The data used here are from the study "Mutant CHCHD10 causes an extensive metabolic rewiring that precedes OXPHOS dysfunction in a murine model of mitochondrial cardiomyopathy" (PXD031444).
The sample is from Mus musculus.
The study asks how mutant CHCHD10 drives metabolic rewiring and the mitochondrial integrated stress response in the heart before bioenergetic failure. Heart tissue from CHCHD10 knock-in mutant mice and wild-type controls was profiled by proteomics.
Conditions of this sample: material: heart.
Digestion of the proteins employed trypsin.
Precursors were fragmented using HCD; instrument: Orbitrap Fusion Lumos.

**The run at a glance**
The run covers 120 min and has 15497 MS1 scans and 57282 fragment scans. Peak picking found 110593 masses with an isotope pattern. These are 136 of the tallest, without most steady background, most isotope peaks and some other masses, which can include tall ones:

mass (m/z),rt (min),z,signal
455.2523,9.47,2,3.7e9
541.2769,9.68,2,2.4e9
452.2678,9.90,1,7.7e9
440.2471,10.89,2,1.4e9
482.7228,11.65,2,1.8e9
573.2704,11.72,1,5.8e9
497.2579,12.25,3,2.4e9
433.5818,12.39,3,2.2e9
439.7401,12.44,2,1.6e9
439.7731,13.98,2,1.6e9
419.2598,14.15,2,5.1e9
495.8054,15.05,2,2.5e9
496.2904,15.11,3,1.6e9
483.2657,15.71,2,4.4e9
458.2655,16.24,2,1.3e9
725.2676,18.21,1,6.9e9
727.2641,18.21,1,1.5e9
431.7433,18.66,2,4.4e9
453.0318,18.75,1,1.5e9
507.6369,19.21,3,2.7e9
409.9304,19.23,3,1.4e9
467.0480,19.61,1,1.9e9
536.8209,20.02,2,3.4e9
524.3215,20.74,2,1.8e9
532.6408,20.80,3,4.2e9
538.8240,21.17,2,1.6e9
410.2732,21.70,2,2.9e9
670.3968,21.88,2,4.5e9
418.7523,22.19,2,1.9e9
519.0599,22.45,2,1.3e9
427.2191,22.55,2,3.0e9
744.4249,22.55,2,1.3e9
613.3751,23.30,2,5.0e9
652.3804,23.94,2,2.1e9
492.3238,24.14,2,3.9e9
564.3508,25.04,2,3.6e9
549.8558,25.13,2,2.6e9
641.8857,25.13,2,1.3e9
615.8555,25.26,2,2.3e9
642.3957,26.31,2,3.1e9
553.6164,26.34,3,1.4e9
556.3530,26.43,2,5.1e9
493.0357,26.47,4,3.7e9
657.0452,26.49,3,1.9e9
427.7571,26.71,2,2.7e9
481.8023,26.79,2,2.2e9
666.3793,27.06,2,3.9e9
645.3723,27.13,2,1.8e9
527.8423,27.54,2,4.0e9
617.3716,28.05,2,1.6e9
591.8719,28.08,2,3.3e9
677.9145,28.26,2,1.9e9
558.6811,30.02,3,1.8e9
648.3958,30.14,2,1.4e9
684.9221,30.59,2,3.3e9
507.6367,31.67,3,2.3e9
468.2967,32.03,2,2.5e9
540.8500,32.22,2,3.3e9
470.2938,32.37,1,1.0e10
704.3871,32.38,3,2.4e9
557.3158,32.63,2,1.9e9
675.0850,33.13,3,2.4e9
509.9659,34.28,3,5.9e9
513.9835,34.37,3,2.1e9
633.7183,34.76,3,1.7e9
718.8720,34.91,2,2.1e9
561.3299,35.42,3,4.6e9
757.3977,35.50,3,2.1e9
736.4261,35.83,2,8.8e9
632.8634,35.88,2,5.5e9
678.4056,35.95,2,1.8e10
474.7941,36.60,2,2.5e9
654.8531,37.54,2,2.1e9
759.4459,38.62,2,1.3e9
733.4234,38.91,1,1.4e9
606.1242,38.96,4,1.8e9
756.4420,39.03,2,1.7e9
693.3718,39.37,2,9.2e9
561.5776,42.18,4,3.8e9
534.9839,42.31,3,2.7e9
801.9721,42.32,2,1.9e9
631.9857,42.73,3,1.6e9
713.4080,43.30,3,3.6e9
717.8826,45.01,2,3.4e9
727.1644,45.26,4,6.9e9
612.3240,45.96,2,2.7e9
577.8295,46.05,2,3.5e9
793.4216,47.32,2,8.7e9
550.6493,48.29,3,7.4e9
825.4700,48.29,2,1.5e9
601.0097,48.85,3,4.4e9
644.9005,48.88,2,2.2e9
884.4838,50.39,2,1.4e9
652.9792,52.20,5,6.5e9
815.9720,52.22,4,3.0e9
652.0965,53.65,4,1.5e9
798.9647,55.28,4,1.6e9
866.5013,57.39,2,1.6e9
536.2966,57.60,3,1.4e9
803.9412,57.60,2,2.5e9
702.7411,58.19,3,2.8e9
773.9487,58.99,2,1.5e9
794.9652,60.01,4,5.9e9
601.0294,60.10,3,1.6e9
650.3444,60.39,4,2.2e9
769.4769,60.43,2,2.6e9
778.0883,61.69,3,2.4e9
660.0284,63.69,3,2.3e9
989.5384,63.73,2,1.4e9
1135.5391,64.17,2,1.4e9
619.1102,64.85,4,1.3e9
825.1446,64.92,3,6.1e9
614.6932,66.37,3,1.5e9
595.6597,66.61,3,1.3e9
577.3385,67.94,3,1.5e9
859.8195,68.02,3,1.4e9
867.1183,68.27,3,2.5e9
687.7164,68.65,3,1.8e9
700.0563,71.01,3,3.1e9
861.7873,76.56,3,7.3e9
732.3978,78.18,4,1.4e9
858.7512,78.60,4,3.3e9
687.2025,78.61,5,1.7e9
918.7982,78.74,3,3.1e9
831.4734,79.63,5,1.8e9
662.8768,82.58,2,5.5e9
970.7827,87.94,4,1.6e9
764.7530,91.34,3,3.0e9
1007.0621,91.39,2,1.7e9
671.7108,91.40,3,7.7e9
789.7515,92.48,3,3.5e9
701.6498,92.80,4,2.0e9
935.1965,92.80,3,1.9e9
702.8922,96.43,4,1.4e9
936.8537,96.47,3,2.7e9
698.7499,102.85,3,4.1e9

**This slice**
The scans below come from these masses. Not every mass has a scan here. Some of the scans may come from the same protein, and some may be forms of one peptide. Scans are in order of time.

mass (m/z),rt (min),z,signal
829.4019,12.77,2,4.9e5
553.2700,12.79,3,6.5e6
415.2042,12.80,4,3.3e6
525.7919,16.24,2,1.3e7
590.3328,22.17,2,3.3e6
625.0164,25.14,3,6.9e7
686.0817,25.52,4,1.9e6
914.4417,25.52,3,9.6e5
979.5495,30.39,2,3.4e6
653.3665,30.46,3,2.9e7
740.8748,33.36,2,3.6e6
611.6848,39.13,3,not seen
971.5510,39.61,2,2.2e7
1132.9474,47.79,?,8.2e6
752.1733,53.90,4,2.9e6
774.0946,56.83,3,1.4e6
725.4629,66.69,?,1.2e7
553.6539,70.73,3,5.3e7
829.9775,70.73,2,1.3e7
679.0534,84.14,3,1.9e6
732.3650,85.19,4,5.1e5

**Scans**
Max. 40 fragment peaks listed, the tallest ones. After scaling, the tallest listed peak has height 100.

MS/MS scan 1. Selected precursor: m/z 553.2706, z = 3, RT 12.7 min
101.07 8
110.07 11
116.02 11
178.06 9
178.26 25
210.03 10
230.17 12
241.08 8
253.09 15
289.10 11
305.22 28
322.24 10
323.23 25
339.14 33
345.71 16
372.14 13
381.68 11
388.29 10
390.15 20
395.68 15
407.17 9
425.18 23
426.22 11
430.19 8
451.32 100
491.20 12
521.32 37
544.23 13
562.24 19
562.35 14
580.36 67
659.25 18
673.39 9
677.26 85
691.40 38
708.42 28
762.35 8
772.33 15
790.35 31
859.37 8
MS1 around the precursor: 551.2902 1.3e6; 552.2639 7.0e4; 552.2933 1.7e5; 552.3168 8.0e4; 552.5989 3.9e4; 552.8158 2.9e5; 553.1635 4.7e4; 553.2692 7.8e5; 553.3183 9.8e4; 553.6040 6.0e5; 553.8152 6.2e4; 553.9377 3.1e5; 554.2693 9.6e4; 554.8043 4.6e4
Fragment matches:
y1 +K(tmtpro): 451.32
y2 +E: 580.36
y3 +Q: 708.42
b2 +DH: 253.09
b3 +H: 390.15
b4 +T: 491.20
b5 +A: 562.24
b6 +D: 677.26
b6^2+: 339.14
b7 +L: 790.35
b7^2+: 395.68
y2-H2O: 562.35
y3-NH3: 691.40
y3-H2O^2+: 345.71
y4-NH3^2+: 426.22
b3-H2O: 372.14
b5-H2O: 544.23
b6-H2O: 659.25
b7-H2O: 772.33
a7: 762.35
int C(cam)Q: 289.10
int HTAD: 425.18
immonium Q: 101.07
immonium H: 110.07
whole tag: 305.22
Best candidate: DHHTADLC(cam)QEK(tmtpro)
Probability correct: 0.98
Could also be: none
Source protein: Protein-glutamine gamma-glutamyltransferase 2 (Tgm2, P21981)

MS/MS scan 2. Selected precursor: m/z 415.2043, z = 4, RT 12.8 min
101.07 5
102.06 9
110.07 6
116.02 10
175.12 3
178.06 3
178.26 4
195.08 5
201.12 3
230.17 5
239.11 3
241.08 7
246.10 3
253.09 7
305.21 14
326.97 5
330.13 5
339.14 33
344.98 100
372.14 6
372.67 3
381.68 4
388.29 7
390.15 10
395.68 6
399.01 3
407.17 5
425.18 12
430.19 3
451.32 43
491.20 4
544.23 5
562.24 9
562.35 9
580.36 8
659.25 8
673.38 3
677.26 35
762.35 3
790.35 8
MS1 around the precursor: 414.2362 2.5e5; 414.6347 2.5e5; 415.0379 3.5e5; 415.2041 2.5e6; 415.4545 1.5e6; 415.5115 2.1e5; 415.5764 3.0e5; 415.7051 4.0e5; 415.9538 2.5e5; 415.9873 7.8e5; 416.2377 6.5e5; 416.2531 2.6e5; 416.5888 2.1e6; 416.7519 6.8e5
Same neutral mass as scan 1, at another charge and at about the same time. The peaks in common include scan 1's b4, b5, b6, b6^2+, b7, b7^2+, y1 and y2.
Fragment matches:
y1 +K(tmtpro): 451.32
y2 +E: 580.36
b2 +DH: 253.09
b3 +H: 390.15
b4 +T: 491.20
b4^2+: 246.10
b5 +A: 562.24
b6 +D: 677.26
b6^2+: 339.14
b7 +L: 790.35
b7^2+: 395.68
y2-H2O: 562.35
b3-H2O: 372.14
b5-H2O: 544.23
b6-H2O: 659.25
b6-H2O^2+: 330.13
a7: 762.35
int HT: 239.11
int HTAD: 425.18
immonium Q: 101.07
immonium E: 102.06
immonium H: 110.07
whole tag: 305.21
Best candidate: DHHTADLC(cam)QEK(tmtpro)
Probability correct: 0.99
Could also be: none
Source protein: Protein-glutamine gamma-glutamyltransferase 2 (Tgm2, P21981)

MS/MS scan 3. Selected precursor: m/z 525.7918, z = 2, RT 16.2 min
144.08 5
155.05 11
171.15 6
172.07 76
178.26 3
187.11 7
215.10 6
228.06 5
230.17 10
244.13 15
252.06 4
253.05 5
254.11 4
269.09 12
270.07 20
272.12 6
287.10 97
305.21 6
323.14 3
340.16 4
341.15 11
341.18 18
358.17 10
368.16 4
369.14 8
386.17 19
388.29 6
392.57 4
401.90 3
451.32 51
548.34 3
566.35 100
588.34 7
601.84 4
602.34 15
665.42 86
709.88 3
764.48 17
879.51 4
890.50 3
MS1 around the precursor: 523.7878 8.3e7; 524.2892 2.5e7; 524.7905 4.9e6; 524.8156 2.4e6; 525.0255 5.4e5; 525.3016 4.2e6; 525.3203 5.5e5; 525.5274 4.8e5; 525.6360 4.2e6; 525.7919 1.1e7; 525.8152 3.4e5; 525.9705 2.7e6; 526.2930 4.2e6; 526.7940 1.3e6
Fragment matches:
y1 +K(tmtpro): 451.32
y2 +D: 566.35
y3 +V: 665.42
y4 +V: 764.48
y5 +D: 879.51
b2 +NG: 172.07
b3 +D: 287.10
b4 +V: 386.17
y2-H2O: 548.34
b2-NH3: 155.05
b3-H2O: 269.09
b3-NH3: 270.07
b4-H2O: 368.16
b4-NH3: 369.14
a2: 144.08
a4: 358.17
int DV-CO: 187.11
int DV: 215.10
int GDV: 272.12
whole tag: 305.21
Best candidate: NGDVVDK(tmtpro)
Probability correct: 0.99
Could also be: none
Source protein: Thioredoxin, mitochondrial (Txn2, P97493)

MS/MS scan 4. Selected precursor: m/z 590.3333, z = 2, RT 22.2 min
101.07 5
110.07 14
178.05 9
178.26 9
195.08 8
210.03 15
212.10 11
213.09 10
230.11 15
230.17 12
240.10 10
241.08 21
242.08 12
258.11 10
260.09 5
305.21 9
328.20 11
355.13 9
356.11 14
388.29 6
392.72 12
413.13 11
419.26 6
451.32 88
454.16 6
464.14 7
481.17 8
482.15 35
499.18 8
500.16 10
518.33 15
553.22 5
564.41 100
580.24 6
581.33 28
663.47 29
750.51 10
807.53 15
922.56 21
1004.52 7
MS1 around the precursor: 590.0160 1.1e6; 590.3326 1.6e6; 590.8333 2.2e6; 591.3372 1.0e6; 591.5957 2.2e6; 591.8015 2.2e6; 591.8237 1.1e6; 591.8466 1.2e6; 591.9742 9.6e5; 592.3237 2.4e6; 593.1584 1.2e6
Fragment matches:
y1 +K(tmtpro): 451.32
y2 +L: 564.41
y3 +V: 663.47
y4 +S: 750.51
y5 +G: 807.53
y6 +D: 922.56
b2 +QE: 258.11
b2-H2O: 240.10
b2-NH3: 241.08
b3-H2O: 355.13
b3-NH3: 356.11
b4-NH3: 413.13
b5-H2O: 499.18
b5-NH3: 500.16
a1: 101.07
a2: 230.11
prec-H2O^2+: 581.33
int DGS-H2O: 242.08
int DGS: 260.09
whole tag: 305.21
Best candidate: QEDGSVLK(tmtpro)
Probability correct: 0.99
Could also be: none
Source protein: Protein-glutamine gamma-glutamyltransferase 2 (Tgm2, P21981)

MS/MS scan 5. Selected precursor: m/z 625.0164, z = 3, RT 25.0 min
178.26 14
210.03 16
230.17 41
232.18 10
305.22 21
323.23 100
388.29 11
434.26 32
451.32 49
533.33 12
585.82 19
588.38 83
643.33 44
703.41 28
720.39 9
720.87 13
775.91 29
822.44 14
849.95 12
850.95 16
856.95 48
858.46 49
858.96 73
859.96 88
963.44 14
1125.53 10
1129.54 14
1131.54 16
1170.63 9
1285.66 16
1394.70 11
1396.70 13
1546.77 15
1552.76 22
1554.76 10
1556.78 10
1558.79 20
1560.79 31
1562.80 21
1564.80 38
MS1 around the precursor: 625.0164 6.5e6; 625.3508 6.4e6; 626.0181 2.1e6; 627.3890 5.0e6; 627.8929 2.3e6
Fragment matches: nothing assigned
Best candidate: no confident match

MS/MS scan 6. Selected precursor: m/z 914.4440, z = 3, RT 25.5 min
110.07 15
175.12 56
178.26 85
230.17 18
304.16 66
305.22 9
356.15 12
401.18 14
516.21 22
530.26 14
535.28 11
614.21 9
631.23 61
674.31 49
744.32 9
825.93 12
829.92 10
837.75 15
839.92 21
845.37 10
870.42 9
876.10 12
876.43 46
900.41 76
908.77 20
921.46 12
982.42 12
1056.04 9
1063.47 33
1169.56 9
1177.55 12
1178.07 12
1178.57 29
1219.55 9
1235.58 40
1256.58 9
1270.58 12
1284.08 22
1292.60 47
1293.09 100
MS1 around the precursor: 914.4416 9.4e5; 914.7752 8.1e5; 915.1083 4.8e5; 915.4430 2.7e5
Fragment matches:
y1 +R: 175.12
y2 +E: 304.16
y4 +PE: 530.26
y6 +GS: 674.31
y8 +PE: 900.41
y9 +Y: 1063.47
y11^2+ +YK(tmtpro): 829.92
y15^2+: 1056.04
y17^2+ +ED: 1178.07
y18^3+ +R: 837.75
y19^3+ +D: 876.10
b4: 516.21
b5 +D: 631.23
b6 +I: 744.32
b7 +T: 845.37
b8 +H: 982.42
b11^2+ +TYK(tmtpro): 839.92
b12^2+ +Y: 921.46
y17-NH3^2+: 1169.56
b5-NH3: 614.21
prec-NH3^3+: 908.77
int PEE: 356.15
int DRE: 401.18
immonium H: 110.07
whole tag: 305.22
y17^2+ iso1: 1178.57
Best candidate: DDREDITHTYK(tmtpro)YPEGSPEER
Probability correct: 0.90
Could also be: none
Source protein: Protein-glutamine gamma-glutamyltransferase 2 (Tgm2, P21981)

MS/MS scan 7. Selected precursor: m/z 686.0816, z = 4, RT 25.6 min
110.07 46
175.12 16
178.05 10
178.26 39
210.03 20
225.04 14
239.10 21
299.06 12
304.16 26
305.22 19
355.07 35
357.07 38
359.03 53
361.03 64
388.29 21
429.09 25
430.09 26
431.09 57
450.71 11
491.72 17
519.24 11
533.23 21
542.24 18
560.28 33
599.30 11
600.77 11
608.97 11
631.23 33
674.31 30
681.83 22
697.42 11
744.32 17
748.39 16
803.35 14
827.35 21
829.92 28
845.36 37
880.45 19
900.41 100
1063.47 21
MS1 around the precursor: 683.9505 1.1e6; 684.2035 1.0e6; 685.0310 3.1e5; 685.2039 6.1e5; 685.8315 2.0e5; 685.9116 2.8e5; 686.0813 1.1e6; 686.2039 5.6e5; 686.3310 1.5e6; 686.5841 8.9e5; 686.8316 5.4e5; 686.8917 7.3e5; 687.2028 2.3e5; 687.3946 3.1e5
The same neutral mass as scan 6, at another charge and at about the same time. Recurring here: that scan's b6, b7, y1, y2, y6, y8, y9 and y11^2+.
Fragment matches:
y1 +R: 175.12
y2 +E: 304.16
y6: 674.31
y7 +E: 803.35
y8 +P: 900.41
y8^2+: 450.71
y9 +Y: 1063.47
y10^2+ +K(tmtpro): 748.39
y11^2+ +Y: 829.92
y12^2+ +T: 880.45
b5: 631.23
b6 +I: 744.32
b7 +T: 845.36
b8^2+ +H: 491.72
b9^2+ +T: 542.24
b11^3+ +YK(tmtpro): 560.28
b7-H2O: 827.35
b9-H2O^2+: 533.23
prec-NH3^4+: 681.83
int TYK(tmtpro): 697.42
immonium H: 110.07
whole tag: 305.22
Best candidate: DDREDITHTYK(tmtpro)YPEGSPEER
Probability correct: 0.99
Could also be: none
Source protein: Protein-glutamine gamma-glutamyltransferase 2 (Tgm2, P21981)

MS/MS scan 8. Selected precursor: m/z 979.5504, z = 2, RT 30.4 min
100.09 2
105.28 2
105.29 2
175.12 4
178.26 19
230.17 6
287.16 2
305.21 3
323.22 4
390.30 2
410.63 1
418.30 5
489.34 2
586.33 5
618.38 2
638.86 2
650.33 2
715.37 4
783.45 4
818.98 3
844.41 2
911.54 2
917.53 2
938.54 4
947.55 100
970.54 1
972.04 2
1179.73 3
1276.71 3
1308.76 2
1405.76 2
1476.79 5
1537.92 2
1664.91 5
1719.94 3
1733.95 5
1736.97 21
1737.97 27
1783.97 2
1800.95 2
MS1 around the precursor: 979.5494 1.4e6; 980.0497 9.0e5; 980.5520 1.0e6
Fragment matches:
y1 +R: 175.12
y6: 650.33
b1 +(tmtpro)-L: 418.30
b2 +A: 489.34
b3 +E: 618.38
b5 +K(tmtpro)E: 1179.73
b6 +E: 1308.76
b9^2+ +TGV: 783.45
b10^2+ +A: 818.98
b11 +M(ox): 1783.97
y6-CH4SO: 586.33
y7-CH4SO: 715.37
y8-CH4SO: 844.41
y9-CH4SO: 1276.71
y10-CH4SO: 1405.76
y11-CH4SO: 1476.79
a1: 390.30
prec-CH4SO^2+: 947.55
prec-H2O^2+: 970.54
whole tag: 305.21
Best candidate: (tmtpro)-LAEK(tmtpro)EETGVAM(ox)R
Probability correct: 0.90
Could also be: none
Source protein: Protein-glutamine gamma-glutamyltransferase 2 (Tgm2, P21981)

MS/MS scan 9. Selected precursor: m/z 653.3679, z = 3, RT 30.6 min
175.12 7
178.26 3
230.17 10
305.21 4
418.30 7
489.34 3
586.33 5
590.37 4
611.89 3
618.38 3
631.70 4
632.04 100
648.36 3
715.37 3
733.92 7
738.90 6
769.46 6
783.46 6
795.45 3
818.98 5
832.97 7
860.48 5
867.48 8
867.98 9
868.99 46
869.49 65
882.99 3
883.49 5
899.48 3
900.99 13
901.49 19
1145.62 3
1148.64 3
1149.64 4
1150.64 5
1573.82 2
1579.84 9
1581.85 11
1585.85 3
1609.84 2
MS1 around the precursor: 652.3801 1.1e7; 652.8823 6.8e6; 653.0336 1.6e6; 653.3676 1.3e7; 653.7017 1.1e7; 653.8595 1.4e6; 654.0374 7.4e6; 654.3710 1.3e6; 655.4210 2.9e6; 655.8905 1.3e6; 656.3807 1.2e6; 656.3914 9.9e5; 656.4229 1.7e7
Same neutral mass as scan 8, at another charge and at about the same time. The peaks in common include that scan's b1, b2, b3, b9^2+, b10^2+ and y1.
Fragment matches:
y1 +R: 175.12
b1 +(tmtpro)-L: 418.30
b2 +A: 489.34
b3 +E: 618.38
b5^2+ +K(tmtpro)E: 590.37
b8^2+ +ETG: 733.92
b9^2+ +V: 783.46
b10^2+ +A: 818.98
y6-CH4SO: 586.33
y7-CH4SO: 715.37
b11-H2O^2+: 883.49
prec-CH4SO^3+: 632.04
whole tag: 305.21
Best candidate: (tmtpro)-LAEK(tmtpro)EETGVAM(ox)R
Probability correct: 0.90
Could also be: none
Source protein: Protein-glutamine gamma-glutamyltransferase 2 (Tgm2, P21981)

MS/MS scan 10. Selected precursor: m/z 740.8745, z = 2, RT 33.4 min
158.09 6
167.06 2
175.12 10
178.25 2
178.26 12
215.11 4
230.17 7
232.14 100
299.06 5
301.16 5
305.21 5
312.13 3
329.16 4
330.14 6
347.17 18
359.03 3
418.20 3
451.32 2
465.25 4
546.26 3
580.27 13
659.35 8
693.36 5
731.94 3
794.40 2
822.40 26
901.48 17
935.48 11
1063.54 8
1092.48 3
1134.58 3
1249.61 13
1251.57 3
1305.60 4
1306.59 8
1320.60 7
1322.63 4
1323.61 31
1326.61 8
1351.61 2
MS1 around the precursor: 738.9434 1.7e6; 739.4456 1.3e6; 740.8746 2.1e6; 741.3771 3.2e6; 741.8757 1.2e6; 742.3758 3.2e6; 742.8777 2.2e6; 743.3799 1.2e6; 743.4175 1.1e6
Fragment matches:
y1 +R: 175.12
y2 +G: 232.14
y3 +N(deam): 347.17
y4 +A: 418.20
y5 +Q: 546.26
y6 +I: 659.35
y8 +LE: 901.48
b1 +(tmtpro)-C(cam): 465.25
b2 +D: 580.27
b3 +L: 693.36
b4 +E: 822.40
b5 +I: 935.48
b6 +Q: 1063.54
b7 +A: 1134.58
b8 +N(deam): 1249.61
y1-NH3: 158.09
y2-NH3: 215.11
y3-H2O: 329.16
y3-NH3: 330.14
a4: 794.40
whole tag: 305.21
Best candidate: (tmtpro)-C(cam)DLEIQAN(deam)GR
Probability correct: 0.99
Could also be: none
Source protein: Protein-glutamine gamma-glutamyltransferase 2 (Tgm2, P21981)

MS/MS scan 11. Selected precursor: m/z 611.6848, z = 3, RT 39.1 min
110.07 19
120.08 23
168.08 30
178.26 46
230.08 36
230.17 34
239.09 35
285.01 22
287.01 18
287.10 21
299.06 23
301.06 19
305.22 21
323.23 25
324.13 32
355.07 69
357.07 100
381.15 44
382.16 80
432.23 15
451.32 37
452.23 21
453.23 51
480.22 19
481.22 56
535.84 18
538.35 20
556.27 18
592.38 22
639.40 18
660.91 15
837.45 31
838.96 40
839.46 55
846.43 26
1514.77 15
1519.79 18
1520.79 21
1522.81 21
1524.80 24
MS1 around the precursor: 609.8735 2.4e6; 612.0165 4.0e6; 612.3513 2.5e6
Fragment matches:
y1 +K(tmtpro): 451.32
y2 +S: 538.35
y3 +T: 639.40
b5^2+: 432.23
b5-NH3: 846.43
immonium F: 120.08
whole tag: 305.22
Best candidate: (tmtpro)-ASRDEIFATSK(tmtpro)
Probability correct: 0.90
Could also be: none
Source protein: Myosin-11 (Myh11, O08638)

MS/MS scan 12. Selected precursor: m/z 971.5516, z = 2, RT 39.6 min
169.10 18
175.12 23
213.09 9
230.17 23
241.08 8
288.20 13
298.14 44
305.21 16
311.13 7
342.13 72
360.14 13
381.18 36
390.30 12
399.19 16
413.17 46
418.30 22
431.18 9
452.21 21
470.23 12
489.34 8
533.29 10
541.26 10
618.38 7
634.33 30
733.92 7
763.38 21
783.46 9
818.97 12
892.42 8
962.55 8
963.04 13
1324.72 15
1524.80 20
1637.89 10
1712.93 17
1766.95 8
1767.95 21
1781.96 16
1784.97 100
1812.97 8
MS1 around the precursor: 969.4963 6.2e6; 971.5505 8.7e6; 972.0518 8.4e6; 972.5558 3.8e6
Relative to scan 9, this peptide measures about 15.99 Da lighter. Shared peaks include that scan's b1, b2, b3, b8^2+, b9^2+, b10^2+ and y1.
Fragment matches:
y1 +R: 175.12
y5: 533.29
y6 +T: 634.33
y7 +E: 763.38
y8 +E: 892.42
y9 +K(tmtpro): 1324.72
y11 +AE: 1524.80
b1 +(tmtpro)-L: 418.30
b2 +A: 489.34
b3 +E: 618.38
b8^2+: 733.92
b9^2+ +V: 783.46
b10^2+ +A: 818.97
a1: 390.30
prec-H2O^2+: 962.55
prec-NH3^2+: 963.04
int EET-H2O: 342.13
int EET: 360.14
whole tag: 305.21
Best candidate: (tmtpro)-LAEK(tmtpro)EETGVAMR
Probability correct: 0.99
Could also be: none
Source protein: Protein-glutamine gamma-glutamyltransferase 2 (Tgm2, P21981)

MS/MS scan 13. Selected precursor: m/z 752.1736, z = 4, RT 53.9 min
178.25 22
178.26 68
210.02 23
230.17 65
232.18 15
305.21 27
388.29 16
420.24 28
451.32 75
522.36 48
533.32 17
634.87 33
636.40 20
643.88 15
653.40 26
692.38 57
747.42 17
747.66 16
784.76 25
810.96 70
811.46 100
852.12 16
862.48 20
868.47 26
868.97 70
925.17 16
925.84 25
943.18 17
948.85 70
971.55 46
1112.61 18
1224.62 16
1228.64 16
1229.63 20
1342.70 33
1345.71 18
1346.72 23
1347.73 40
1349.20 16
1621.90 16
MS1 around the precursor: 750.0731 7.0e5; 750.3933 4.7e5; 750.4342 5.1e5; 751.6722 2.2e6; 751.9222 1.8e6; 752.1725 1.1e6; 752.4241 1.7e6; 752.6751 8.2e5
Fragment matches:
y1 +K(tmtpro): 451.32
y2 +A: 522.36
y3 +M: 653.40
y12^2+: 810.96
y13^2+ +N(deam): 868.47
b1 +(tmtpro)-D: 420.24
b6^2+: 634.87
b7^2+ +N(deam): 692.38
prec-NH3^4+: 747.42
whole tag: 305.21
y12^2+ iso1: 811.46
y13^2+ iso1: 868.97
Best candidate: (tmtpro)-DTVTK(tmtpro)DN(deam)GIRPSSLEQMAK(tmtpro) with an M+2 precursor
Probability correct: 0.90
Could also be: none
Source protein: Trifunctional enzyme subunit beta, mitochondrial (Hadhb, Q99JY0)

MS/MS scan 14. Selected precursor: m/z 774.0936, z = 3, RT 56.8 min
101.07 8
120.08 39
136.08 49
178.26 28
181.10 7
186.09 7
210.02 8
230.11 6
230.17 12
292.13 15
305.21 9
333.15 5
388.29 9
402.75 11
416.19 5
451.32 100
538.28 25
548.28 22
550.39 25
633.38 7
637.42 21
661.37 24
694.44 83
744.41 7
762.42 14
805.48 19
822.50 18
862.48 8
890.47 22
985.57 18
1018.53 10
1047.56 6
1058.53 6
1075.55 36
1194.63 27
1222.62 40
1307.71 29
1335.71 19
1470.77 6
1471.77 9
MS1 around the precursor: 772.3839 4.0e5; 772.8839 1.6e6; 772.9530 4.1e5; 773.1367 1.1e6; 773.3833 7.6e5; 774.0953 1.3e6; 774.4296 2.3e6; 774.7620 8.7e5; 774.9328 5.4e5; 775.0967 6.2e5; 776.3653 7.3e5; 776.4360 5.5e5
Fragment matches:
y1 +K(tmtpro): 451.32
y2 +V: 550.39
y3 +S: 637.42
y4 +G: 694.44
y5 +Q: 822.50
y6 +Y: 985.57
b4: 548.28
b5 +L: 661.37
b6 +T: 762.42
b7 +Q: 890.47
b8 +Q: 1018.53
b9 +G: 1075.55
b9^2+: 538.28
b10 +F: 1222.62
b11 +I: 1335.71
y5-NH3: 805.48
y5-H2O^2+: 402.75
b6-H2O: 744.41
b9-NH3: 1058.53
a5: 633.38
a7: 862.48
a9: 1047.56
a10: 1194.63
a11: 1307.71
int QG: 186.09
int TQ: 230.11
int YQ: 292.13
int QGF: 333.15
immonium Q: 101.07
immonium F: 120.08
immonium Y: 136.08
whole tag: 305.21
Best candidate: REYVLTQQGFIYQGSVK(tmtpro)
Probability correct: 0.99
Could also be: none
Source protein: Protein-glutamine gamma-glutamyltransferase 2 (Tgm2, P21981)

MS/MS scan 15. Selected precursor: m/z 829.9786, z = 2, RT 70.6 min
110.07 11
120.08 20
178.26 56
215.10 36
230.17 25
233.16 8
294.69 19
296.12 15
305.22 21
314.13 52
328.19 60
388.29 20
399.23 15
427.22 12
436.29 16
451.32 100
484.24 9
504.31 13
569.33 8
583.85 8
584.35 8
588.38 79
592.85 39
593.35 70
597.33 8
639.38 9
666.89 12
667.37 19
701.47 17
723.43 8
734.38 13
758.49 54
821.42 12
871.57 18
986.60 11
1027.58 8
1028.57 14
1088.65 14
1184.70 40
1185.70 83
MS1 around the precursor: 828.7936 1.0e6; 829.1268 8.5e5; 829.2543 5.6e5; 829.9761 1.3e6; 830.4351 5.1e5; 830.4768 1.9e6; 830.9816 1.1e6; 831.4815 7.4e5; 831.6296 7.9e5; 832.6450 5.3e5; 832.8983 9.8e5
Fragment matches:
y1 +K(tmtpro): 451.32
y2 +H: 588.38
y3 +L: 701.47
y4 +G: 758.49
y5 +I: 871.57
y6 +D: 986.60
y8 +PT: 1184.70
y8^2+: 592.85
b2 +VD: 215.10
b3 +L: 328.19
y8-H2O^2+: 583.85
int PTD-H2O: 296.12
int PTD: 314.13
int DIGL: 399.23
int PTDI: 427.22
int PTDIG: 484.24
int PTDIGL: 597.33
immonium H: 110.07
immonium F: 120.08
whole tag: 305.22
y8-H2O^2+ iso1: 584.35
Best candidate: VDLFPTDIGLHK(tmtpro)
Probability correct: 0.99
Could also be: none
Source protein: Protein-glutamine gamma-glutamyltransferase 2 (Tgm2, P21981)

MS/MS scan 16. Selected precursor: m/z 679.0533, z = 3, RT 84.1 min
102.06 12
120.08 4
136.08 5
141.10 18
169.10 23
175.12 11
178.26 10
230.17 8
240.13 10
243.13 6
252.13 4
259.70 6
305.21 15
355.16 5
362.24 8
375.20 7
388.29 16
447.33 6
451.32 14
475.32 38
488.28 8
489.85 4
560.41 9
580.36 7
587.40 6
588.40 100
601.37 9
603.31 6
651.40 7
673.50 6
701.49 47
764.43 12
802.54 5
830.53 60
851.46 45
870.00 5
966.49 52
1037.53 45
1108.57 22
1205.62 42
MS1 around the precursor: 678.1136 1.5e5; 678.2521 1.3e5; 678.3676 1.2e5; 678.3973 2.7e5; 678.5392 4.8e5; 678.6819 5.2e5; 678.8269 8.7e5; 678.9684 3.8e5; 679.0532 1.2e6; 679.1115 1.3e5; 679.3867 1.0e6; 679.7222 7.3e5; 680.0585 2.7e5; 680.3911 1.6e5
Fragment matches:
y1 +R: 175.12
y3 +AE: 375.20
y4 +L: 488.28
y5 +L: 601.37
y6 +Y: 764.43
y7 +S: 851.46
y8 +N(deam): 966.49
y9 +A: 1037.53
y10 +A: 1108.57
y11 +P: 1205.62
y11^2+: 603.31
b1 +(tmtpro)-G: 362.24
b2 +L: 475.32
b3 +L: 588.40
b4 +I: 701.49
b5 +E: 830.53
a2: 447.33
a3: 560.41
a4: 673.50
a5: 802.54
int PA-CO: 141.10
int PA: 169.10
int PAA: 240.13
int IE: 243.13
int PAAN(deam): 355.16
immonium E: 102.06
immonium Y: 136.08
whole tag: 305.21
Best candidate: (tmtpro)-GLLIEPAAN(deam)SYLLAER
Probability correct: 0.99
Could also be: none
Source protein: Protein-glutamine gamma-glutamyltransferase 2 (Tgm2, P21981)

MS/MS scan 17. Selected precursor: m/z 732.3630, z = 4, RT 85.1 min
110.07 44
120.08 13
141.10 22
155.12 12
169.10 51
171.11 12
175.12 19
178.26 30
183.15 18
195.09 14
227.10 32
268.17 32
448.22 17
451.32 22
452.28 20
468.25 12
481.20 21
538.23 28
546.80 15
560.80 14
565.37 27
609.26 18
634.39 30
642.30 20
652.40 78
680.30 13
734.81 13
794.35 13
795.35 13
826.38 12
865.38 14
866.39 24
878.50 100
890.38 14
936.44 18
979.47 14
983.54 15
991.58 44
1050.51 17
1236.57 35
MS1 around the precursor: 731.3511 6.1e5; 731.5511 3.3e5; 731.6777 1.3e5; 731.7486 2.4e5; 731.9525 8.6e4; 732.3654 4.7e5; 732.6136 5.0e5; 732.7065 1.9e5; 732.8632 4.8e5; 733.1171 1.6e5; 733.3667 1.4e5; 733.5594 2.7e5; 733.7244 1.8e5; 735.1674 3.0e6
Fragment matches:
y1 +R: 175.12
y4 +SAD: 448.22
y6 +GH: 642.30
y8 +TM(ox): 890.38
y13^2+: 734.81
b1 +(tmtpro)-F: 452.28
b2 +L: 565.37
b3 +S: 652.40
b5 +PE: 878.50
b6 +L: 991.58
y8-CH4SO: 826.38
b3-H2O: 634.39
int PA-CO: 141.10
int PA: 169.10
int AV: 171.11
int GH: 195.09
int PE: 227.10
int PAV: 268.17
int PAVAE: 468.25
immonium H: 110.07
immonium F: 120.08
Best candidate: (tmtpro)-FLSPELPAVAEFSTNETM(ox)GHSADR
Probability correct: 0.90
Could also be: none
Source protein: Trifunctional enzyme subunit beta, mitochondrial (Hadhb, Q99JY0)

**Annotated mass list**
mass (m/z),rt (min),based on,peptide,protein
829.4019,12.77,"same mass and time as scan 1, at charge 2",DHHTADLC(cam)QEK(tmtpro),Tgm2
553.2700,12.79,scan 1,DHHTADLC(cam)QEK(tmtpro),Tgm2
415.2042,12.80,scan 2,DHHTADLC(cam)QEK(tmtpro),Tgm2
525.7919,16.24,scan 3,NGDVVDK(tmtpro),Txn2
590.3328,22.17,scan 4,QEDGSVLK(tmtpro),Tgm2
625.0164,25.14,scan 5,unassigned,-
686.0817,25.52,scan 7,DDREDITHTYK(tmtpro)YPEGSPEER,Tgm2
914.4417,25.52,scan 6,DDREDITHTYK(tmtpro)YPEGSPEER,Tgm2
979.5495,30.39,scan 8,(tmtpro)-LAEK(tmtpro)EETGVAM(ox)R,Tgm2
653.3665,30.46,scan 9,(tmtpro)-LAEK(tmtpro)EETGVAM(ox)R,Tgm2
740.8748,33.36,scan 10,(tmtpro)-C(cam)DLEIQAN(deam)GR,Tgm2
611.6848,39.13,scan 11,(tmtpro)-ASRDEIFATSK(tmtpro),Myh11
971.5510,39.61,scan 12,(tmtpro)-LAEK(tmtpro)EETGVAMR,Tgm2
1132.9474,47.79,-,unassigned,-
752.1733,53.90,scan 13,(tmtpro)-DTVTK(tmtpro)DN(deam)GIRPSSLEQMAK(tmtpro) with an M+2 precursor,Hadhb
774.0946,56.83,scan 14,REYVLTQQGFIYQGSVK(tmtpro),Tgm2
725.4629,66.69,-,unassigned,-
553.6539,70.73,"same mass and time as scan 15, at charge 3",VDLFPTDIGLHK(tmtpro),Tgm2
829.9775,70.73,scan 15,VDLFPTDIGLHK(tmtpro),Tgm2
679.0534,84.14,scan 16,(tmtpro)-GLLIEPAAN(deam)SYLLAER,Tgm2
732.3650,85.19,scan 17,(tmtpro)-FLSPELPAVAEFSTNETM(ox)GHSADR,Hadhb

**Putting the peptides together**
- Scans 1, 2, 4, 6, 7, 8, 9, 10, 12, 14, 15 and 16: 8 peptides of Protein-glutamine gamma-glutamyltransferase 2 (Tgm2, P21981). These scans cover residues 10-30, 157-173, 407-414, 434-453, 465-476, 564-579 and 651-662 of its 686 residues.
- Scans 13 and 17: 2 peptides of Trifunctional enzyme subunit beta, mitochondrial (Hadhb, Q99JY0). These scans cover residues 207-230 and 274-292 of its 475 residues.